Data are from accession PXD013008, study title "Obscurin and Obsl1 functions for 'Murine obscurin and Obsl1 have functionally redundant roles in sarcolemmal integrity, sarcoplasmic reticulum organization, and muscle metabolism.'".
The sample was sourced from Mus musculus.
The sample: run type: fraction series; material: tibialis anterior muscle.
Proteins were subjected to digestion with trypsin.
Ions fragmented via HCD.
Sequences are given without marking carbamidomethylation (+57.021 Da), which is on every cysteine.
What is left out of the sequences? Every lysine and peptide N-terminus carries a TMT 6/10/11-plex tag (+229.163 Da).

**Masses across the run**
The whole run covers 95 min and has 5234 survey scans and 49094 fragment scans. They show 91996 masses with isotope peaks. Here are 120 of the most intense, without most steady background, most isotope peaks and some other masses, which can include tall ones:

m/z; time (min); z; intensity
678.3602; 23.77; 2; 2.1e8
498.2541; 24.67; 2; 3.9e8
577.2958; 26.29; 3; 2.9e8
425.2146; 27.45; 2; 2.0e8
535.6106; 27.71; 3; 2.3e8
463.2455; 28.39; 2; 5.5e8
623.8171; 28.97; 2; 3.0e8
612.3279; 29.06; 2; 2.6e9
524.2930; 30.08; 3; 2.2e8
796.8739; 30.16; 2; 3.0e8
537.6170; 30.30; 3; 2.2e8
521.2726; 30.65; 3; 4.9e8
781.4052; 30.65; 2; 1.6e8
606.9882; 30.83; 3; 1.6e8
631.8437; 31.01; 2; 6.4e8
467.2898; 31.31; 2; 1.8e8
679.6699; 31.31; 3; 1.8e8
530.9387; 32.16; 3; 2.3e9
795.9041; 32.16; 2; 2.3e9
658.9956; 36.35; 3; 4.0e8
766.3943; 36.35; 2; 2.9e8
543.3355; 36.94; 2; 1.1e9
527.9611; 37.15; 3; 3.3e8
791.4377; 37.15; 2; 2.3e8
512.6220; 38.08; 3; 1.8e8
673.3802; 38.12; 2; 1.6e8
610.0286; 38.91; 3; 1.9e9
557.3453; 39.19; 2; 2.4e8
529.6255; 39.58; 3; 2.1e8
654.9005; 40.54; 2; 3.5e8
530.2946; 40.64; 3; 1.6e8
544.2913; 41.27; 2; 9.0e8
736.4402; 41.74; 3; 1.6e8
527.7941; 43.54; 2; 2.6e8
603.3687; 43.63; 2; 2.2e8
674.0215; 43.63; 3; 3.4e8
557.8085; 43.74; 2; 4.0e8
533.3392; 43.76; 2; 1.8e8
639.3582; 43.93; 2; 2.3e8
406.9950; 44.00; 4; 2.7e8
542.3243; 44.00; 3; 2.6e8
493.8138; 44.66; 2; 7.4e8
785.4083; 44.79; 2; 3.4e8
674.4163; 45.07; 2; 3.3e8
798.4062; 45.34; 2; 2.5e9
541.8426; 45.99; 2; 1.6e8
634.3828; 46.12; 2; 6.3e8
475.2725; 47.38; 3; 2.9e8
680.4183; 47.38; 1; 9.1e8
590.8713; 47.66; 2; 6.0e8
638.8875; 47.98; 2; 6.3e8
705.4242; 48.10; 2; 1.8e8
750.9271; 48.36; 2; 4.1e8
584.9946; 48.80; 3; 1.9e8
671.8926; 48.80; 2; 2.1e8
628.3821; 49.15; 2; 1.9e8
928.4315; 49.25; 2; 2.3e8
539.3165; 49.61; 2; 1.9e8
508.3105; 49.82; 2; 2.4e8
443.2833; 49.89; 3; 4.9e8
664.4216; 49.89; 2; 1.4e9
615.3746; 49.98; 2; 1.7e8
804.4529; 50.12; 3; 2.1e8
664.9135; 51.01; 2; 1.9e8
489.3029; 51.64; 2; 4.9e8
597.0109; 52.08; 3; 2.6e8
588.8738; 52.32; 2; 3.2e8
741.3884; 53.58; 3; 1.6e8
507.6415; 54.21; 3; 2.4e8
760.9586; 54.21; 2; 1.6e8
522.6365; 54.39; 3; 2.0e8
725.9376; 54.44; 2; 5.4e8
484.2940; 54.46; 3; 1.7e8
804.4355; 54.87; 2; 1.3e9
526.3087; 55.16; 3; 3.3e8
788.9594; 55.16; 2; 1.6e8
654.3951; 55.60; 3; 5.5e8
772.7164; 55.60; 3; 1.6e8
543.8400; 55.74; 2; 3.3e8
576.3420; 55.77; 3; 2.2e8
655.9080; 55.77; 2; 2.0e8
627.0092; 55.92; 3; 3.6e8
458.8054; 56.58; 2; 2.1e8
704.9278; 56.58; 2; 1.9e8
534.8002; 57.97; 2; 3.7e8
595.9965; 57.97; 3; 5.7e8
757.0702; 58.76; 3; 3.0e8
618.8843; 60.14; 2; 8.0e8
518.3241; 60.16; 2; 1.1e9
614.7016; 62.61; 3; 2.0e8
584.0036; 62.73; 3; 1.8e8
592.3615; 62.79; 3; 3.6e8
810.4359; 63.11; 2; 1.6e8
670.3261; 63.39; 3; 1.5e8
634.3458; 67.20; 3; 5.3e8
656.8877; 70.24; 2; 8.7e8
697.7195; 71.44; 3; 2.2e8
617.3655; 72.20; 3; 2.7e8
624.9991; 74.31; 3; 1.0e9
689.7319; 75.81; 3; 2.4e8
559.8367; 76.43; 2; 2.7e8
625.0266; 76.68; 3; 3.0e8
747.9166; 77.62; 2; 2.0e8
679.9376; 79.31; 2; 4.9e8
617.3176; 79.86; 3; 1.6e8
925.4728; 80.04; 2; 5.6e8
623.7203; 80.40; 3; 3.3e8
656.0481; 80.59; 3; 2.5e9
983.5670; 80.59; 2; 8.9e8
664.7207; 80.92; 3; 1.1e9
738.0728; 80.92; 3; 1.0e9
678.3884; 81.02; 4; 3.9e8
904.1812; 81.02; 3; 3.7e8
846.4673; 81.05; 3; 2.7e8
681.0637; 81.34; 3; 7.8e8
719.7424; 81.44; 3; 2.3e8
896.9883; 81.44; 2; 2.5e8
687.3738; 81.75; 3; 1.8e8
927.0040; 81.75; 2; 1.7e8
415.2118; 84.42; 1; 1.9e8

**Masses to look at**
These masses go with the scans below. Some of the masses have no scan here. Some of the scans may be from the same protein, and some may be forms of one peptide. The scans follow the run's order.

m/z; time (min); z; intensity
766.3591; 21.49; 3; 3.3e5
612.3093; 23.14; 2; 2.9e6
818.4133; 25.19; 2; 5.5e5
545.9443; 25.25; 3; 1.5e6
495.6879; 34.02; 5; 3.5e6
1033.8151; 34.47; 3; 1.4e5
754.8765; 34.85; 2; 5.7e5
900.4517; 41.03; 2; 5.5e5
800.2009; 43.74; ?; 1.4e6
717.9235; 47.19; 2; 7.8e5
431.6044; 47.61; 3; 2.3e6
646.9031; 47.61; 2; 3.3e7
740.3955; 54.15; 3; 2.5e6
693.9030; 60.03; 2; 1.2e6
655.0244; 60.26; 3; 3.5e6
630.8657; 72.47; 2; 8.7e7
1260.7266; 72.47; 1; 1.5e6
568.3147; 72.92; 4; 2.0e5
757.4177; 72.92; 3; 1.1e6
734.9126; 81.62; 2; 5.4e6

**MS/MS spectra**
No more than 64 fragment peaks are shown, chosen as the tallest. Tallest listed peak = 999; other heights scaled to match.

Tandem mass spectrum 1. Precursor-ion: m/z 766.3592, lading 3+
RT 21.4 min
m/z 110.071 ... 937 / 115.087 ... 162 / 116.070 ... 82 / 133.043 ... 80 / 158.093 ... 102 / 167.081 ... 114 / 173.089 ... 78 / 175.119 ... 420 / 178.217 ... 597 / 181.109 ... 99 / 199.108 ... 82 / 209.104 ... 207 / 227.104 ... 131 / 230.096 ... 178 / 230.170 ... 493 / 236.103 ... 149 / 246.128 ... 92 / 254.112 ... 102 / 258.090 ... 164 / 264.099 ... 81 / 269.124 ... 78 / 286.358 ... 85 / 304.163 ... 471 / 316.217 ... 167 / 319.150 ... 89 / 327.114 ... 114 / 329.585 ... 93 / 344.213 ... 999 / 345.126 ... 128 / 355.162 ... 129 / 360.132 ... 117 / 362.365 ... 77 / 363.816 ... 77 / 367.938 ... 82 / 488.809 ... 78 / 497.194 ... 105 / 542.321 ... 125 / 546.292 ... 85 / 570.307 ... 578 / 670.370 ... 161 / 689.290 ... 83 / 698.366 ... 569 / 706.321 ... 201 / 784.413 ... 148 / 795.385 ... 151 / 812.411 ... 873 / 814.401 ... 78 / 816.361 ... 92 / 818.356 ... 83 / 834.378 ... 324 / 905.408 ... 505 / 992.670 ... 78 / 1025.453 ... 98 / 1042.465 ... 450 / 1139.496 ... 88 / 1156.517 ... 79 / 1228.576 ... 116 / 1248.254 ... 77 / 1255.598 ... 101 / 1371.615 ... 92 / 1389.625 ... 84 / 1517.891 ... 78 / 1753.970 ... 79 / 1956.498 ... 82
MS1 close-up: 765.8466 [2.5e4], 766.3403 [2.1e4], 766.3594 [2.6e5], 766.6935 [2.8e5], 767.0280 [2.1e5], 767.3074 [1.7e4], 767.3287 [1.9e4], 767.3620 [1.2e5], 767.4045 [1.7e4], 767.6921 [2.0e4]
Explained peaks: 110.07 imm H | 133.04 imm C(cam) | 158.09 y1-NH3 | 175.12 y1 | 181.11 int(HA-CO) | 199.11 int(PE-CO) | 209.10 int(HA) | 227.10 int(PE) | 230.10 int(PC-CO) | 230.17 whole tag | 258.09 int(PC) | 304.16 y2 | 316.22 a1 | 344.21 b1 | 355.16 int(PEQ) | 360.13 int(AQC) | 497.19 int(HAQC) | 542.32 a3 | 546.29 y4 | 570.31 b3 | 670.37 a4 | 689.29 y5-NH3 | 698.37 b4 | 706.32 y5 | 784.41 a5 | 795.39 b5-NH3 | 812.41 b5 | 816.36 y6-H2O | 834.38 y6 | 905.41 y7 | 1025.45 y8-NH3 | 1042.47 y8 | 1139.50 b8-NH3 | 1156.52 b8 | 1228.58 y10 | 1255.60 b9
First choice: NPEQNPCSVHAQCIEER (confidence 99%)
Protein: Thrombospondin-4 (Thbs4, Q9Z1T2)

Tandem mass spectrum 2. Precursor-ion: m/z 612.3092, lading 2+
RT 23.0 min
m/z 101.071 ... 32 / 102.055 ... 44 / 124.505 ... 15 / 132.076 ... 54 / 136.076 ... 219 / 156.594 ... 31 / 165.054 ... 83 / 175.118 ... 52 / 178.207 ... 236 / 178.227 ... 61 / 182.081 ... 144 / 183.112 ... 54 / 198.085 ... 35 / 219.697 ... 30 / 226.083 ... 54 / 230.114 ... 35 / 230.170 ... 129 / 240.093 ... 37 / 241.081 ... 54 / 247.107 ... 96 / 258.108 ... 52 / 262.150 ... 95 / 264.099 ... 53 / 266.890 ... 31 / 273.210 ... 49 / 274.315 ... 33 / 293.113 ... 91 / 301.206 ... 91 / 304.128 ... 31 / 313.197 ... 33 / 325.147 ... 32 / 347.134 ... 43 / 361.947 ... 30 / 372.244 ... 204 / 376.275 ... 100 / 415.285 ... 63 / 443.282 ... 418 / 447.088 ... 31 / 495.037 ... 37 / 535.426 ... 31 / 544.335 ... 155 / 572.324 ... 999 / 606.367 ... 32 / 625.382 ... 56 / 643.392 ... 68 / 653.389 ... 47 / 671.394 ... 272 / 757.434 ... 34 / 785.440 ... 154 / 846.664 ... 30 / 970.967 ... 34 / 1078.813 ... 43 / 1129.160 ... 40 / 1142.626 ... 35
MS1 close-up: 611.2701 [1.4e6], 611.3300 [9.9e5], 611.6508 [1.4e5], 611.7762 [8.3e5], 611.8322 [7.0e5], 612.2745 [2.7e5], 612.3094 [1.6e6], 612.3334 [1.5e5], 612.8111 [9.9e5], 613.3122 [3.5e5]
Explained peaks: 101.07 imm Q | 102.06 imm E | 136.08 imm Y | 182.08 y1 | 230.11 int(QE-CO) | 230.17 whole tag | 258.11 int(QE) | 273.21 a1 | 293.11 y2-H2O | 301.21 b1 | 372.24 b2 | 415.29 a3 | 443.28 b3 | 572.32 b4 | 671.39 b5 | 785.44 b6
First choice: AAAEVNQEY (confidence 99%)
Protein: Fumarate hydratase, mitochondrial (Fh, P97807)

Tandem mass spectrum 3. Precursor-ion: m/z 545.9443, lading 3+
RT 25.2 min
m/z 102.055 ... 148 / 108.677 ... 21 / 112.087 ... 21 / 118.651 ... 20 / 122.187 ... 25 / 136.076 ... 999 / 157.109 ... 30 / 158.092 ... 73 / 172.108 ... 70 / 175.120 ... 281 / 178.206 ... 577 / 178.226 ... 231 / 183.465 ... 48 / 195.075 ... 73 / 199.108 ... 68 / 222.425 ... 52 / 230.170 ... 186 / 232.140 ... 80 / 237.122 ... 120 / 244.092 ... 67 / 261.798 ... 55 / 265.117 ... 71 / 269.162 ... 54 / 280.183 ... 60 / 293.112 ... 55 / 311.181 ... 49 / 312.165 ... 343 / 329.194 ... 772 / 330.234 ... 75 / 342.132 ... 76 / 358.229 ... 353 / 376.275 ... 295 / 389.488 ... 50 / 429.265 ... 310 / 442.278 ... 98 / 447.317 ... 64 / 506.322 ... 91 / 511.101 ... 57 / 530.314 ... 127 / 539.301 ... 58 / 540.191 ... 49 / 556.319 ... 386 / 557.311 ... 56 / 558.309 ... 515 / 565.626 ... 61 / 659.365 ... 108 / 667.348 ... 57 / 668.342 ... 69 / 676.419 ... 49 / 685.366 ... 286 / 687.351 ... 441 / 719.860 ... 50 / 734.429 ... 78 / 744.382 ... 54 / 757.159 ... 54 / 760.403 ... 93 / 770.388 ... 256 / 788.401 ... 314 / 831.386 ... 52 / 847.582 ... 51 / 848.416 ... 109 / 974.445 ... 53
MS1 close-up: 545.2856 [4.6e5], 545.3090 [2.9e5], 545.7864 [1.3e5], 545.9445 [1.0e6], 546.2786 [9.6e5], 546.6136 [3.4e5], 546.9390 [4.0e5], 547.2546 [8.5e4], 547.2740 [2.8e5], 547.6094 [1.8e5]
Explained peaks: 102.06 imm E | 112.09 imm R-NH3 | 136.08 imm Y | 157.11 y1-H2O | 158.09 y1-NH3 | 175.12 y1 | 230.17 whole tag | 232.14 y2 | 237.12 int(TY-CO) | 244.09 int(EN) | 265.12 int(TY) | 293.11 int(YE) | 311.18 y3-H2O | 312.17 y3-NH3 | 329.19 y3 | 330.23 a1 | 358.23 b1 | 429.27 b2 | 442.28 y4 | 530.31 a3 | 539.30 y5-NH3 | 556.32 y5 | 558.31 b3 | 667.35 y6-H2O | 668.34 y6-NH3 | 685.37 y6 | 687.35 b4 | 760.40 a5 | 770.39 b5-H2O | 788.40 b5 | 848.42 y7
First choice: QAEETYENIPGR (confidence 99%)
Protein: Importin-5 (Ipo5, Q8BKC5)

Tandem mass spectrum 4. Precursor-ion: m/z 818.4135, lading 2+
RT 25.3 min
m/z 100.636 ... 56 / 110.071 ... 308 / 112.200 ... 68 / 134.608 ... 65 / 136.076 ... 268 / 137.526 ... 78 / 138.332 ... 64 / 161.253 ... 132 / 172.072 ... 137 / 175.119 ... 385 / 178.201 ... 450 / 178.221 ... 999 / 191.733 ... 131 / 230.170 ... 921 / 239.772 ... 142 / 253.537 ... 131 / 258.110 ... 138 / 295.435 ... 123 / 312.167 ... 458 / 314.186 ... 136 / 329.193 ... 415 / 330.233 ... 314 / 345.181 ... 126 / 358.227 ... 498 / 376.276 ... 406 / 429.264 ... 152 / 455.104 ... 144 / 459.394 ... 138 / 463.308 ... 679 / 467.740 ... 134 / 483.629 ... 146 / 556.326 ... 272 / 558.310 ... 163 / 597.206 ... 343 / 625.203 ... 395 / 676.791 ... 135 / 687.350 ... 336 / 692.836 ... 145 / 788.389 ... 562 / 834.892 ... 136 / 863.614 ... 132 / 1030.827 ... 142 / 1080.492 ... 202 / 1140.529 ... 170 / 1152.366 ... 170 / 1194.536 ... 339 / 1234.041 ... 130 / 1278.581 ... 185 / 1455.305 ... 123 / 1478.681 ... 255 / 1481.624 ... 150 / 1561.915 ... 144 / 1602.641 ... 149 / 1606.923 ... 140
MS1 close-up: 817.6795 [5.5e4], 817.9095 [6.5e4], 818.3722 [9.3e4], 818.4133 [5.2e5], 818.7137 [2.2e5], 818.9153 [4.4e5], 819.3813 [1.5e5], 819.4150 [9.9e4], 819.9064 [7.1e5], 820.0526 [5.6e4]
Same neutral mass as scan 3, at another charge and at about the same time. The peaks in common include scan 3's b1, b2, b3, b4, b5, y1, y3 and y5.
Explained peaks: 136.08 imm Y | 175.12 y1 | 230.17 whole tag | 312.17 y3-NH3 | 329.19 y3 | 330.23 a1 | 358.23 b1 | 429.26 b2 | 556.33 y5 | 558.31 b3 | 687.35 b4 | 788.39 b5 | 1080.49 b7 | 1194.54 b8 | 1278.58 y11
First choice: QAEETYENIPGR (confidence 99%)
Protein: Importin-5 (Ipo5, Q8BKC5)

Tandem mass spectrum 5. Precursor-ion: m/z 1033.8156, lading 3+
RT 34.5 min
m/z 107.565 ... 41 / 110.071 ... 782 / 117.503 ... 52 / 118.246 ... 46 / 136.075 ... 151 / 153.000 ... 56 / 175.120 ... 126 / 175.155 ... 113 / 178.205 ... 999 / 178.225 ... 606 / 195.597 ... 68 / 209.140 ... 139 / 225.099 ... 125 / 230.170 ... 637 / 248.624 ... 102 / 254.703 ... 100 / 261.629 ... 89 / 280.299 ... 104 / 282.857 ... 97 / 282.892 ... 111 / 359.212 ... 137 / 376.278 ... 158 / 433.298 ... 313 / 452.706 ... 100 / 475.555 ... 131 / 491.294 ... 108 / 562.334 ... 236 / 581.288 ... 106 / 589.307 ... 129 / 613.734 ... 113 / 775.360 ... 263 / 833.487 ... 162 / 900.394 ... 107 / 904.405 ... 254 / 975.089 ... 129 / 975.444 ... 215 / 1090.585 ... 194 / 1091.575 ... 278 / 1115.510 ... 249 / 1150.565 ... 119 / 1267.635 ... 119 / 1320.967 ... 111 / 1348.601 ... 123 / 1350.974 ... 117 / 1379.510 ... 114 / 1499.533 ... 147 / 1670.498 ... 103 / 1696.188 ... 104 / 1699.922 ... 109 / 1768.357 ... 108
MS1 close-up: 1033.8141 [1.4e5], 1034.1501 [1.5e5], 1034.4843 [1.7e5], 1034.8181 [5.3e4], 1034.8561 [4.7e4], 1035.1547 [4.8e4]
Explained peaks: 110.07 imm H | 136.08 imm Y | 230.17 whole tag | 359.21 b1 | 376.28 y1 | 433.30 y2 | 562.33 y3 | 589.31 b3 | 775.36 b5 | 833.49 y6 | 904.41 b6 | 975.44 b7 | 1090.59 y8 | 1115.51 b9-CH4SO
First choice: ETEGEEAGM[Oxidation]YSHVDTQPCGTLEGK (confidence 90%)
Protein: Potassium voltage-gated channel subfamily A member 7 (Kcna7, Q17ST2)

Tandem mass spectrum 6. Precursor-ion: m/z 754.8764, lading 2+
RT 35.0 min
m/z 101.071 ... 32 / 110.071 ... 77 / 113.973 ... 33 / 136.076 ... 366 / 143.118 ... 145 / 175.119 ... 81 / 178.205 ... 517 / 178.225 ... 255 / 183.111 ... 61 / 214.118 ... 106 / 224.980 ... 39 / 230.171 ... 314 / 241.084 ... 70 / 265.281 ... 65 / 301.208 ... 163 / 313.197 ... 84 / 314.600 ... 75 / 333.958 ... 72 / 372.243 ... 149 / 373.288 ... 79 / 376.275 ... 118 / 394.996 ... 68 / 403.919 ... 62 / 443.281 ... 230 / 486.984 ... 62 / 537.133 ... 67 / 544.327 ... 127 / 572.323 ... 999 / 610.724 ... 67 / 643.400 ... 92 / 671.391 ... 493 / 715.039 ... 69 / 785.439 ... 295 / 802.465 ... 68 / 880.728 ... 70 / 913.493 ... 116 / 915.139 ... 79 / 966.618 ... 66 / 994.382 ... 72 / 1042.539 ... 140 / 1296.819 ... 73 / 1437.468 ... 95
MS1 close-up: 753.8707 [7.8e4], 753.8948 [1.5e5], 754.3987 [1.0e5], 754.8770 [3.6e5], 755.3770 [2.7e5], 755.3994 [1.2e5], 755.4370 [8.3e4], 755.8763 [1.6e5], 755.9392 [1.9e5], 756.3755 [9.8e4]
Compared with scan 2, this peptide measures about 285.13 Da heavier. The peaks in common include that scan's b1, b2, b3, b4, b5 and b6.
Explained peaks: 101.07 imm Q | 136.08 imm Y | 214.12 int(VN) | 230.17 whole tag | 301.21 b1 | 372.24 b2 | 443.28 b3 | 544.33 a4 | 572.32 b4 | 643.40 a5 | 671.39 b5 | 785.44 b6 | 913.49 b7 | 1042.54 b8
First choice: AAAEVNQEYGLD (confidence 99%)
Protein: Fumarate hydratase, mitochondrial (Fh, P97807)

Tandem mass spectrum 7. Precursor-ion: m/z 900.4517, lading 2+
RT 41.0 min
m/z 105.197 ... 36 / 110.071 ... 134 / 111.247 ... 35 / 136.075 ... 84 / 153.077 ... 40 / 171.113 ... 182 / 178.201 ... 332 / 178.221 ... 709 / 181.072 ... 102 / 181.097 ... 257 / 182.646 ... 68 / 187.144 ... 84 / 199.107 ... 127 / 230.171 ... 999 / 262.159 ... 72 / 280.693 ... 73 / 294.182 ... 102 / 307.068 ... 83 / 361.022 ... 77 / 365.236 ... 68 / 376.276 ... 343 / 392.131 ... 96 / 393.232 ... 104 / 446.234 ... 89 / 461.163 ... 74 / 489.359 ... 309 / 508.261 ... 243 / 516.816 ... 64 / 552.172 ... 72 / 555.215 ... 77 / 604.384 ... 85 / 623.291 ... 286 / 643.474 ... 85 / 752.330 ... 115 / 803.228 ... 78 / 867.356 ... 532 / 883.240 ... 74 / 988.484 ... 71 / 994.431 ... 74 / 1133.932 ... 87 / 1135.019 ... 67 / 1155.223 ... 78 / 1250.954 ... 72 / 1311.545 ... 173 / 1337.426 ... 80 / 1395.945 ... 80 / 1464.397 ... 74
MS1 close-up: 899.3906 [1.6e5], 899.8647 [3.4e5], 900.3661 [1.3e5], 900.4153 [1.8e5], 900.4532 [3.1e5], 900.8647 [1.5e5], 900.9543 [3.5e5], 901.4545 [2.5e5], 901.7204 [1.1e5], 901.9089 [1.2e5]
Explained peaks: 136.08 imm Y | 230.17 whole tag | 365.24 a1 | 376.28 y1 | 393.23 b1 | 489.36 y2 | 508.26 b2 | 604.38 y3 | 623.29 b3 | 752.33 b4 | 867.36 b5 | 1311.55 b9
First choice: YDDEDISEDIK (confidence 99%)
Protein: V-type proton ATPase subunit H (Atp6v1h, Q8BVE3)

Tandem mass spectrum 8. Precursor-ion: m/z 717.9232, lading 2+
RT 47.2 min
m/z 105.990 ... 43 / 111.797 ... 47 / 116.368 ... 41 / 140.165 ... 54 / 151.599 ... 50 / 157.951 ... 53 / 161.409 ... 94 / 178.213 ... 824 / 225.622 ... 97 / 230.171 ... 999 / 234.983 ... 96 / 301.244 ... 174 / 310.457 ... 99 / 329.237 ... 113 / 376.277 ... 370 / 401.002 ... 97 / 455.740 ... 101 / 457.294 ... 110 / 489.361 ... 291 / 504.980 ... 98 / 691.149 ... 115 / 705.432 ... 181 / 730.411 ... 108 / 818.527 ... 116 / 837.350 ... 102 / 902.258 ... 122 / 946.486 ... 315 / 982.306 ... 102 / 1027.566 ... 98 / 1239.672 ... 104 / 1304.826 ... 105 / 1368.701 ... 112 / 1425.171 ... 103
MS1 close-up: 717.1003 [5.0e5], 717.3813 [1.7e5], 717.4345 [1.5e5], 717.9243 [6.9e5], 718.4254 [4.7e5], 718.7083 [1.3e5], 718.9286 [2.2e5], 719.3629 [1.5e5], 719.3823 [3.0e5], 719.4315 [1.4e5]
Explained peaks: 230.17 whole tag | 301.24 a1 | 329.24 b1 | 376.28 y1 | 457.29 b2 | 489.36 y2 | 705.43 y4 | 730.41 b4 | 818.53 y5 | 946.49 b6
First choice: VQCLTDIK (confidence 99%)
Protein: Phosphatidate phosphatase LPIN1 (Lpin1, Q91ZP3)

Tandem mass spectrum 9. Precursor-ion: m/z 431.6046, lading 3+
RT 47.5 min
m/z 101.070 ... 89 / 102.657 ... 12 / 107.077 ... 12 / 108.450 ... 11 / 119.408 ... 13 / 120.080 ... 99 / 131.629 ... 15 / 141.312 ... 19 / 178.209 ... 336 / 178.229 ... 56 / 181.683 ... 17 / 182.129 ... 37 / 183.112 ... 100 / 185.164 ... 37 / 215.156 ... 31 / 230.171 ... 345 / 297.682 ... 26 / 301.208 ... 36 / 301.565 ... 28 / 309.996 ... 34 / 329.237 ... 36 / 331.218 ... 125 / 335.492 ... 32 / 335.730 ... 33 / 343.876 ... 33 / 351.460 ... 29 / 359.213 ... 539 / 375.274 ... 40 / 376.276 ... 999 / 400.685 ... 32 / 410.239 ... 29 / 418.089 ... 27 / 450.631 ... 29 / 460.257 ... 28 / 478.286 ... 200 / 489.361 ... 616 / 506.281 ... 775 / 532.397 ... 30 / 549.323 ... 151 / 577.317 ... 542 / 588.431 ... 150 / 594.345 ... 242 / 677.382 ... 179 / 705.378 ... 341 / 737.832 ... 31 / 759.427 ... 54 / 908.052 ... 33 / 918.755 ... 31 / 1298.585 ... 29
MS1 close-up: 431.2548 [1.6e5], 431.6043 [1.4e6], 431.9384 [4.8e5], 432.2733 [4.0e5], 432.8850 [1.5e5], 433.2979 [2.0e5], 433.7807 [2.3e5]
Explained peaks: 101.07 imm Q | 120.08 imm F | 230.17 whole tag | 331.22 a1 | 359.21 b1 | 376.28 y1 | 478.29 a2 | 489.36 y2 | 506.28 b2 | 549.32 a3 | 577.32 b3 | 588.43 y3 | 677.38 a4 | 705.38 b4
First choice: EFAQVIK (confidence 99%)
Protein: Fumarate hydratase, mitochondrial (Fh, P97807)

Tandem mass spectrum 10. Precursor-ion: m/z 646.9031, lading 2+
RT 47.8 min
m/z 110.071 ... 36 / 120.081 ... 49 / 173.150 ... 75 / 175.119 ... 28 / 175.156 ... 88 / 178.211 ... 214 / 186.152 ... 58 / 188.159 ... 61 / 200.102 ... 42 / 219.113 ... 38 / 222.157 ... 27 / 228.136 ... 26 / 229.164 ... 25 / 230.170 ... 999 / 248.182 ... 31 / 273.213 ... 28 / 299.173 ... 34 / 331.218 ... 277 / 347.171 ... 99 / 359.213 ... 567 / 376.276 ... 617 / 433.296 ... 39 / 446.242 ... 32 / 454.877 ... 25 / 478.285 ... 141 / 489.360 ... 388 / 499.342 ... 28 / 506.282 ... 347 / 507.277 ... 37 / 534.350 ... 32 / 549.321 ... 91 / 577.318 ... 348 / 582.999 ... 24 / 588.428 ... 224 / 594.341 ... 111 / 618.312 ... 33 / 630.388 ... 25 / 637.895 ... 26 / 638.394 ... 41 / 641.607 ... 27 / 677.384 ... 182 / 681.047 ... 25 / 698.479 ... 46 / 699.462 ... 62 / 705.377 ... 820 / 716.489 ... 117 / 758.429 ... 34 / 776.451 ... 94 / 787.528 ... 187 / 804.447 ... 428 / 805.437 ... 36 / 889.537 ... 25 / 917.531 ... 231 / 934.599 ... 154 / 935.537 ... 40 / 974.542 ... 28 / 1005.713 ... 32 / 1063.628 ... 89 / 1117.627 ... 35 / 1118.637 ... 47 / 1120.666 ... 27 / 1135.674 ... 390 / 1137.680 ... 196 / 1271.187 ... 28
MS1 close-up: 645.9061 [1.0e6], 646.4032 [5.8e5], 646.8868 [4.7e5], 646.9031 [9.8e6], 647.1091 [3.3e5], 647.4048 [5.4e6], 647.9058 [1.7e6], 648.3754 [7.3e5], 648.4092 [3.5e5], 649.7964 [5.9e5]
Same neutral mass as scan 9, at another charge and at about the same time. Recurring here: scan 9's b1, b2, b3, b4, y1, y2 and y3.
Explained peaks: 120.08 imm F | 200.10 int(AQ) | 219.11 int(FA) | 228.14 int(QV) | 230.17 whole tag | 299.17 int(AQV) | 331.22 a1 | 347.17 int(FAQ) | 359.21 b1 | 376.28 y1 | 446.24 int(FAQV) | 478.29 a2 | 489.36 y2 | 506.28 b2 | 549.32 a3 | 577.32 b3 | 588.43 y3 | 637.90 precursor-H2O++ | 638.39 precursor-NH3++ | 677.38 a4 | 698.48 y4-H2O | 699.46 y4-NH3 | 705.38 b4 | 716.49 y4 | 776.45 a5 | 787.53 y5 | 804.45 b5 | 889.54 a6 | 917.53 b6 | 934.60 y6
First choice: EFAQVIK (confidence 99%)
Protein: Fumarate hydratase, mitochondrial (Fh, P97807)

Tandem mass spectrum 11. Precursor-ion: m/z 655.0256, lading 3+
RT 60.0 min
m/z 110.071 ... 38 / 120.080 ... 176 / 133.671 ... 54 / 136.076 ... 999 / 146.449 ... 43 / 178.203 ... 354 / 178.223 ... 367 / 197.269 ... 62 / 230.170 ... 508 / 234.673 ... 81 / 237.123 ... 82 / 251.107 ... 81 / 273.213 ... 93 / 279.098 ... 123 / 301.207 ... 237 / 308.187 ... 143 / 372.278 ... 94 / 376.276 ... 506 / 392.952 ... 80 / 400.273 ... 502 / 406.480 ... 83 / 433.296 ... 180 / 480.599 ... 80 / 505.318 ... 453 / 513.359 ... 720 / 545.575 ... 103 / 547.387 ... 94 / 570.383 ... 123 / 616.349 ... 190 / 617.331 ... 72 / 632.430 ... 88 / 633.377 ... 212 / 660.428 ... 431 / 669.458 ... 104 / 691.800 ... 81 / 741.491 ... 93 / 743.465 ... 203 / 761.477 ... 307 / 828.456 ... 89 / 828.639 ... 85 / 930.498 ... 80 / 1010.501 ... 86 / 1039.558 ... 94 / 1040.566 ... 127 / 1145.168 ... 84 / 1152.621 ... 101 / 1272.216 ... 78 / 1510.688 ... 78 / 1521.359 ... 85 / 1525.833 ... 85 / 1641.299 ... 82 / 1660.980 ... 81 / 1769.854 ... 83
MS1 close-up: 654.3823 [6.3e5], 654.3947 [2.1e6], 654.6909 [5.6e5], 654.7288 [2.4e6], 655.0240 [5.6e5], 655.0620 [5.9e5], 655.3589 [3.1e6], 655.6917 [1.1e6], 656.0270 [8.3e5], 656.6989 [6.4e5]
Explained peaks: 120.08 imm F | 136.08 imm Y | 230.17 whole tag | 273.21 a1 | 279.10 int(YD) | 301.21 b1 | 308.19 y3-H2O++ | 372.28 a2 | 376.28 y1 | 400.27 b2 | 505.32 y2 | 513.36 b3 | 616.35 y3-NH3 | 632.43 a4 | 633.38 y3 | 660.43 b4 | 743.47 b5-H2O | 761.48 b5 | 1039.56 b7
First choice: AVLFTYDQYQEK (confidence 99%)
Protein: Adiponectin (Adipoq, Q60994)

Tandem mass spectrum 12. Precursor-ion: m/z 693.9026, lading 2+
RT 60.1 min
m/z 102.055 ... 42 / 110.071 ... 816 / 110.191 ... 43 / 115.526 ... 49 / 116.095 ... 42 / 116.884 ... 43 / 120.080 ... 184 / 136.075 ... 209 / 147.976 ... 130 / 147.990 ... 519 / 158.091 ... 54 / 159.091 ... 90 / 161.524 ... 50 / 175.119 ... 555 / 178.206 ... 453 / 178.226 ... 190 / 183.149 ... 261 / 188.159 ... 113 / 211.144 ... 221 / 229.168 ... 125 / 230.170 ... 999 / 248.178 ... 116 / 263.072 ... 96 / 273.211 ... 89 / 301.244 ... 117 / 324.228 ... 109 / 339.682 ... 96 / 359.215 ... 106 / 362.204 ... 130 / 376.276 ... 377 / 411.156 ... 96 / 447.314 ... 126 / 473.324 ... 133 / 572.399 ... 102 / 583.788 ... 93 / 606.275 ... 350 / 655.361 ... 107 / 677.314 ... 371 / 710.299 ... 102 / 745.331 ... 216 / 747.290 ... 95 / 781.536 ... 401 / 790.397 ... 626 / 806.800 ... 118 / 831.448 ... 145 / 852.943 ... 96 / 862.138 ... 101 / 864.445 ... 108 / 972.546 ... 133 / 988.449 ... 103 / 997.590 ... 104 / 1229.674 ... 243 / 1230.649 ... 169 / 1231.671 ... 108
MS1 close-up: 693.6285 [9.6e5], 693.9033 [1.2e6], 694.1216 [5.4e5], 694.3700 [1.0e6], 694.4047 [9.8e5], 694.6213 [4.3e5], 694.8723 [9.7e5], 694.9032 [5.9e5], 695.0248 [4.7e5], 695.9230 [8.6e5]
Explained peaks: 158.09 y1-NH3 | 175.12 y1 | 230.17 whole tag | 324.23 int(LPL) | 362.20 a1 | 606.28 b3 | 677.31 b4 | 781.54 y7 | 790.40 b5 | 997.59 y9
First choice: CTDALPLLVR (confidence 99%)
Protein: Importin-5 (Ipo5, Q8BKC5)

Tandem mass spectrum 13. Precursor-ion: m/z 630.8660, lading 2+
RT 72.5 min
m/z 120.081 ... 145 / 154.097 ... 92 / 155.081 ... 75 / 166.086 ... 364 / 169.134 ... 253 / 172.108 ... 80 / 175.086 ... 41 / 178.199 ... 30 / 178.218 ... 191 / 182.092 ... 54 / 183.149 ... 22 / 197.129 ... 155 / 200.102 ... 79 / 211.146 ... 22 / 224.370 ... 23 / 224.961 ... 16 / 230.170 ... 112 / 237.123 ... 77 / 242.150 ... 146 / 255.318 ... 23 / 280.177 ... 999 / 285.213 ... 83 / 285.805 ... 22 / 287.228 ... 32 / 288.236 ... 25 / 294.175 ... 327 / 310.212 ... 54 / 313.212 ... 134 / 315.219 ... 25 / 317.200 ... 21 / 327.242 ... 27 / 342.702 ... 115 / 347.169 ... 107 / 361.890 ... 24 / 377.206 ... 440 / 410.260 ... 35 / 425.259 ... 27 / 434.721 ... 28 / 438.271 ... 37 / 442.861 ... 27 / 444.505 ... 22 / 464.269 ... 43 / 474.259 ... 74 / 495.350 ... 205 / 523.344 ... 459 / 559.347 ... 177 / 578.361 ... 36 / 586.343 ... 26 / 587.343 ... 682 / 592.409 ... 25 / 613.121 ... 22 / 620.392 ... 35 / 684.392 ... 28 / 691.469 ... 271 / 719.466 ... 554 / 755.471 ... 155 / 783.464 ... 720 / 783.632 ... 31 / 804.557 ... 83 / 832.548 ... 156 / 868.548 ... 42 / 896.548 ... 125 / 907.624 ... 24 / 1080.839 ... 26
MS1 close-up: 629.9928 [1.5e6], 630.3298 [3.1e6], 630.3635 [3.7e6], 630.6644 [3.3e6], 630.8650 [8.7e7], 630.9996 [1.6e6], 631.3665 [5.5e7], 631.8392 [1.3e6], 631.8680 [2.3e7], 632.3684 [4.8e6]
Explained peaks: 120.08 imm F | 166.09 y1 | 230.17 whole tag | 237.12 y2 | 310.21 int(IPV) | 347.17 y3-H2O | 377.21 b1 | 410.26 b2-CH4SO | 438.27 int(PVIQ) | 474.26 b2 | 523.34 b3-CH4SO | 559.35 a3 | 587.34 b3 | 684.39 b4 | 719.47 b5-CH4SO | 755.47 a5 | 783.46 b5 | 832.55 b6-CH4SO | 868.55 a6 | 896.55 b6
First choice: M[Oxidation]PIPVIQAF (confidence 99%)
Protein: Fumarate hydratase, mitochondrial (Fh, P97807)

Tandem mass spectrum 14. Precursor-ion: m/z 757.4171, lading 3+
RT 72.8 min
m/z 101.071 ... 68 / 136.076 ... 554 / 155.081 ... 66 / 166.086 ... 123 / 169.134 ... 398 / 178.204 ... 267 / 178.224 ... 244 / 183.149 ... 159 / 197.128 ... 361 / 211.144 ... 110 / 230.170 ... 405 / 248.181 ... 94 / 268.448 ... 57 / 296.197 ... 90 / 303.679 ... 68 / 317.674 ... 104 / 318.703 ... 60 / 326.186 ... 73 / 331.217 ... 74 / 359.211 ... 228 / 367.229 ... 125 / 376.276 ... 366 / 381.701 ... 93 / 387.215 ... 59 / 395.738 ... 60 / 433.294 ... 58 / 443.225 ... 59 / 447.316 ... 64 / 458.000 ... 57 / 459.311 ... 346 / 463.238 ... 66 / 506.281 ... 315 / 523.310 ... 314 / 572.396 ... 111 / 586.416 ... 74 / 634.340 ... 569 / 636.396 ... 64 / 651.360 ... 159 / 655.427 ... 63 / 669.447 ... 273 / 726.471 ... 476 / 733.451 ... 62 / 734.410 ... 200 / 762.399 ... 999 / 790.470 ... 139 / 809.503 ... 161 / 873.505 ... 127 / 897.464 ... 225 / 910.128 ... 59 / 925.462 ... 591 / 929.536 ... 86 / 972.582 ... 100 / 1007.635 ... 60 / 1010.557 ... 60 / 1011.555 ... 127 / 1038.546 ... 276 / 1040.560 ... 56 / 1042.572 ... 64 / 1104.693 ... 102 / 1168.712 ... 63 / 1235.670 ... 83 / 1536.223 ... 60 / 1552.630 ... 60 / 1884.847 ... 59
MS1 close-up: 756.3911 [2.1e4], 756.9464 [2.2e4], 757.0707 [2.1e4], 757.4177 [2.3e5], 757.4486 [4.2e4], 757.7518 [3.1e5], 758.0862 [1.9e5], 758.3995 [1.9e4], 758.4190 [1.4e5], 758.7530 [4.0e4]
Explained peaks: 101.07 imm Q | 136.08 imm Y | 155.08 int(GP) | 169.13 int(PV-CO) | 183.15 int(LP-CO) | 197.13 int(PV) | 211.14 int(LP) | 230.17 whole tag | 296.20 int(PVV) | 318.70 y3++ | 331.22 a1 | 359.21 b1 | 367.23 y4++ | 376.28 y1 | 395.74 y5++ | 459.31 y2-CH4SO | 506.28 b2 | 523.31 y2 | 572.40 y3-CH4SO | 634.34 b3 | 636.40 y3 | 669.45 y4-CH4SO | 726.47 y5-CH4SO | 733.45 y4 | 762.40 b4 | 790.47 y5 | 873.51 y6-CH4SO | 897.46 a5 | 925.46 b5 | 972.58 y7-CH4SO | 1010.56 a6 | 1038.55 b6
First choice: EFQQYLPVVM[Oxidation]GPLM[Oxidation]K (confidence 99%)
Protein: Importin-5 (Ipo5, Q8BKC5)

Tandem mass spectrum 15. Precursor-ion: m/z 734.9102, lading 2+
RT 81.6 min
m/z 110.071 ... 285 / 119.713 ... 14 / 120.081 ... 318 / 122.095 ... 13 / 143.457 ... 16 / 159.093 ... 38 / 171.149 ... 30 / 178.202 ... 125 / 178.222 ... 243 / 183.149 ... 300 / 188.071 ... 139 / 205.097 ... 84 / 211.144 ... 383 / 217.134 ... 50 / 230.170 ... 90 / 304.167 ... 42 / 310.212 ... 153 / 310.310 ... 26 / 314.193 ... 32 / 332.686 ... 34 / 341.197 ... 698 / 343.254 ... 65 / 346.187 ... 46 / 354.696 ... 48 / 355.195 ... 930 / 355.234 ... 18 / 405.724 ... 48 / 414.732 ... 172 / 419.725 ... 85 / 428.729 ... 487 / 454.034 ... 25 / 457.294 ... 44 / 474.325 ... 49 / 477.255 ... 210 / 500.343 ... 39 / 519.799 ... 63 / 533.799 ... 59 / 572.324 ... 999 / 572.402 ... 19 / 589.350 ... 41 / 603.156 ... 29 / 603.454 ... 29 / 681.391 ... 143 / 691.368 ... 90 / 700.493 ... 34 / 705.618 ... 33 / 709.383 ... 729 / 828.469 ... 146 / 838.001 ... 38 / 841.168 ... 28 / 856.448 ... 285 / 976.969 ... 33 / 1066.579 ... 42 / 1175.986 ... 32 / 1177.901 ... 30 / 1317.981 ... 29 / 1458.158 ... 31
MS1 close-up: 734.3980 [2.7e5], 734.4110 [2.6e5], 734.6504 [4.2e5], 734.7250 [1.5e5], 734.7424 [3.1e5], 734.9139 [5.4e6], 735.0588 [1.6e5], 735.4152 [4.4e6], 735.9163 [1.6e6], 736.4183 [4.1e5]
Explained peaks: 110.07 imm H | 120.08 imm F | 159.09 imm W | 183.15 int(PL-CO) | 205.10 y1 | 211.14 int(PL) | 230.17 whole tag | 304.17 y2 | 310.21 int(PLV) | 343.25 b1 | 419.73 b5-H2O++ | 428.73 b5++ | 457.29 b2 | 477.26 b6++ | 533.80 b7++ | 572.32 b3 | 681.39 a4 | 691.37 b4-H2O | 709.38 b4 | 856.45 b5 | 1066.58 b7
First choice: LNDHFPLVVW (confidence 99%)
Protein: Fumarate hydratase, mitochondrial (Fh, P97807)

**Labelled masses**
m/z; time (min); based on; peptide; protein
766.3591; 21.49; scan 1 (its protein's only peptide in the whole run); NPEQNPCSVHAQCIEER; Thbs4 (rests on one peptide)
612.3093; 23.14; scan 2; AAAEVNQEY; Fh
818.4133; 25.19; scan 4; QAEETYENIPGR; Ipo5
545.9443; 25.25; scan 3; QAEETYENIPGR; Ipo5
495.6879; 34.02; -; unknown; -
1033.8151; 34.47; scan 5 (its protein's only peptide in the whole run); ETEGEEAGM[Oxidation]YSHVDTQPCGTLEGK; Kcna7 (rests on one peptide)
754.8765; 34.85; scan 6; AAAEVNQEYGLD; Fh
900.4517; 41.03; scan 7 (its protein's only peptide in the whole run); YDDEDISEDIK; Atp6v1h (rests on one peptide)
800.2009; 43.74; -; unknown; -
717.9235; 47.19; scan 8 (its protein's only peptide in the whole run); VQCLTDIK; Lpin1 (rests on one peptide)
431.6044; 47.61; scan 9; EFAQVIK; Fh
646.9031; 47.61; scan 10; EFAQVIK; Fh
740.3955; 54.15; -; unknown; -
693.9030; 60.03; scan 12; CTDALPLLVR; Ipo5
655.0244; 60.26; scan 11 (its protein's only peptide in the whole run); AVLFTYDQYQEK; Adipoq (rests on one peptide)
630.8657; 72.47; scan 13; M[Oxidation]PIPVIQAF; Fh
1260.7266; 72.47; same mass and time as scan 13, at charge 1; M[Oxidation]PIPVIQAF; Fh
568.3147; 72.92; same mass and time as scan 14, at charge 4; EFQQYLPVVM[Oxidation]GPLM[Oxidation]K; Ipo5
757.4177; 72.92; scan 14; EFQQYLPVVM[Oxidation]GPLM[Oxidation]K; Ipo5
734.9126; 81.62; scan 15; LNDHFPLVVW; Fh

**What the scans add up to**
- Scans 2, 6, 9, 10, 13 and 15: 5 peptides of Fumarate hydratase, mitochondrial (Fh, P97807). These scans cover residues 85-93, 99-110, 129-138 and 221-227 of its 507 residues.
- Scans 3, 4, 12 and 14: 3 peptides of Importin-5 (Ipo5, Q8BKC5). These scans cover residues 28-39, 618-632 and 944-953 of its 1097 residues.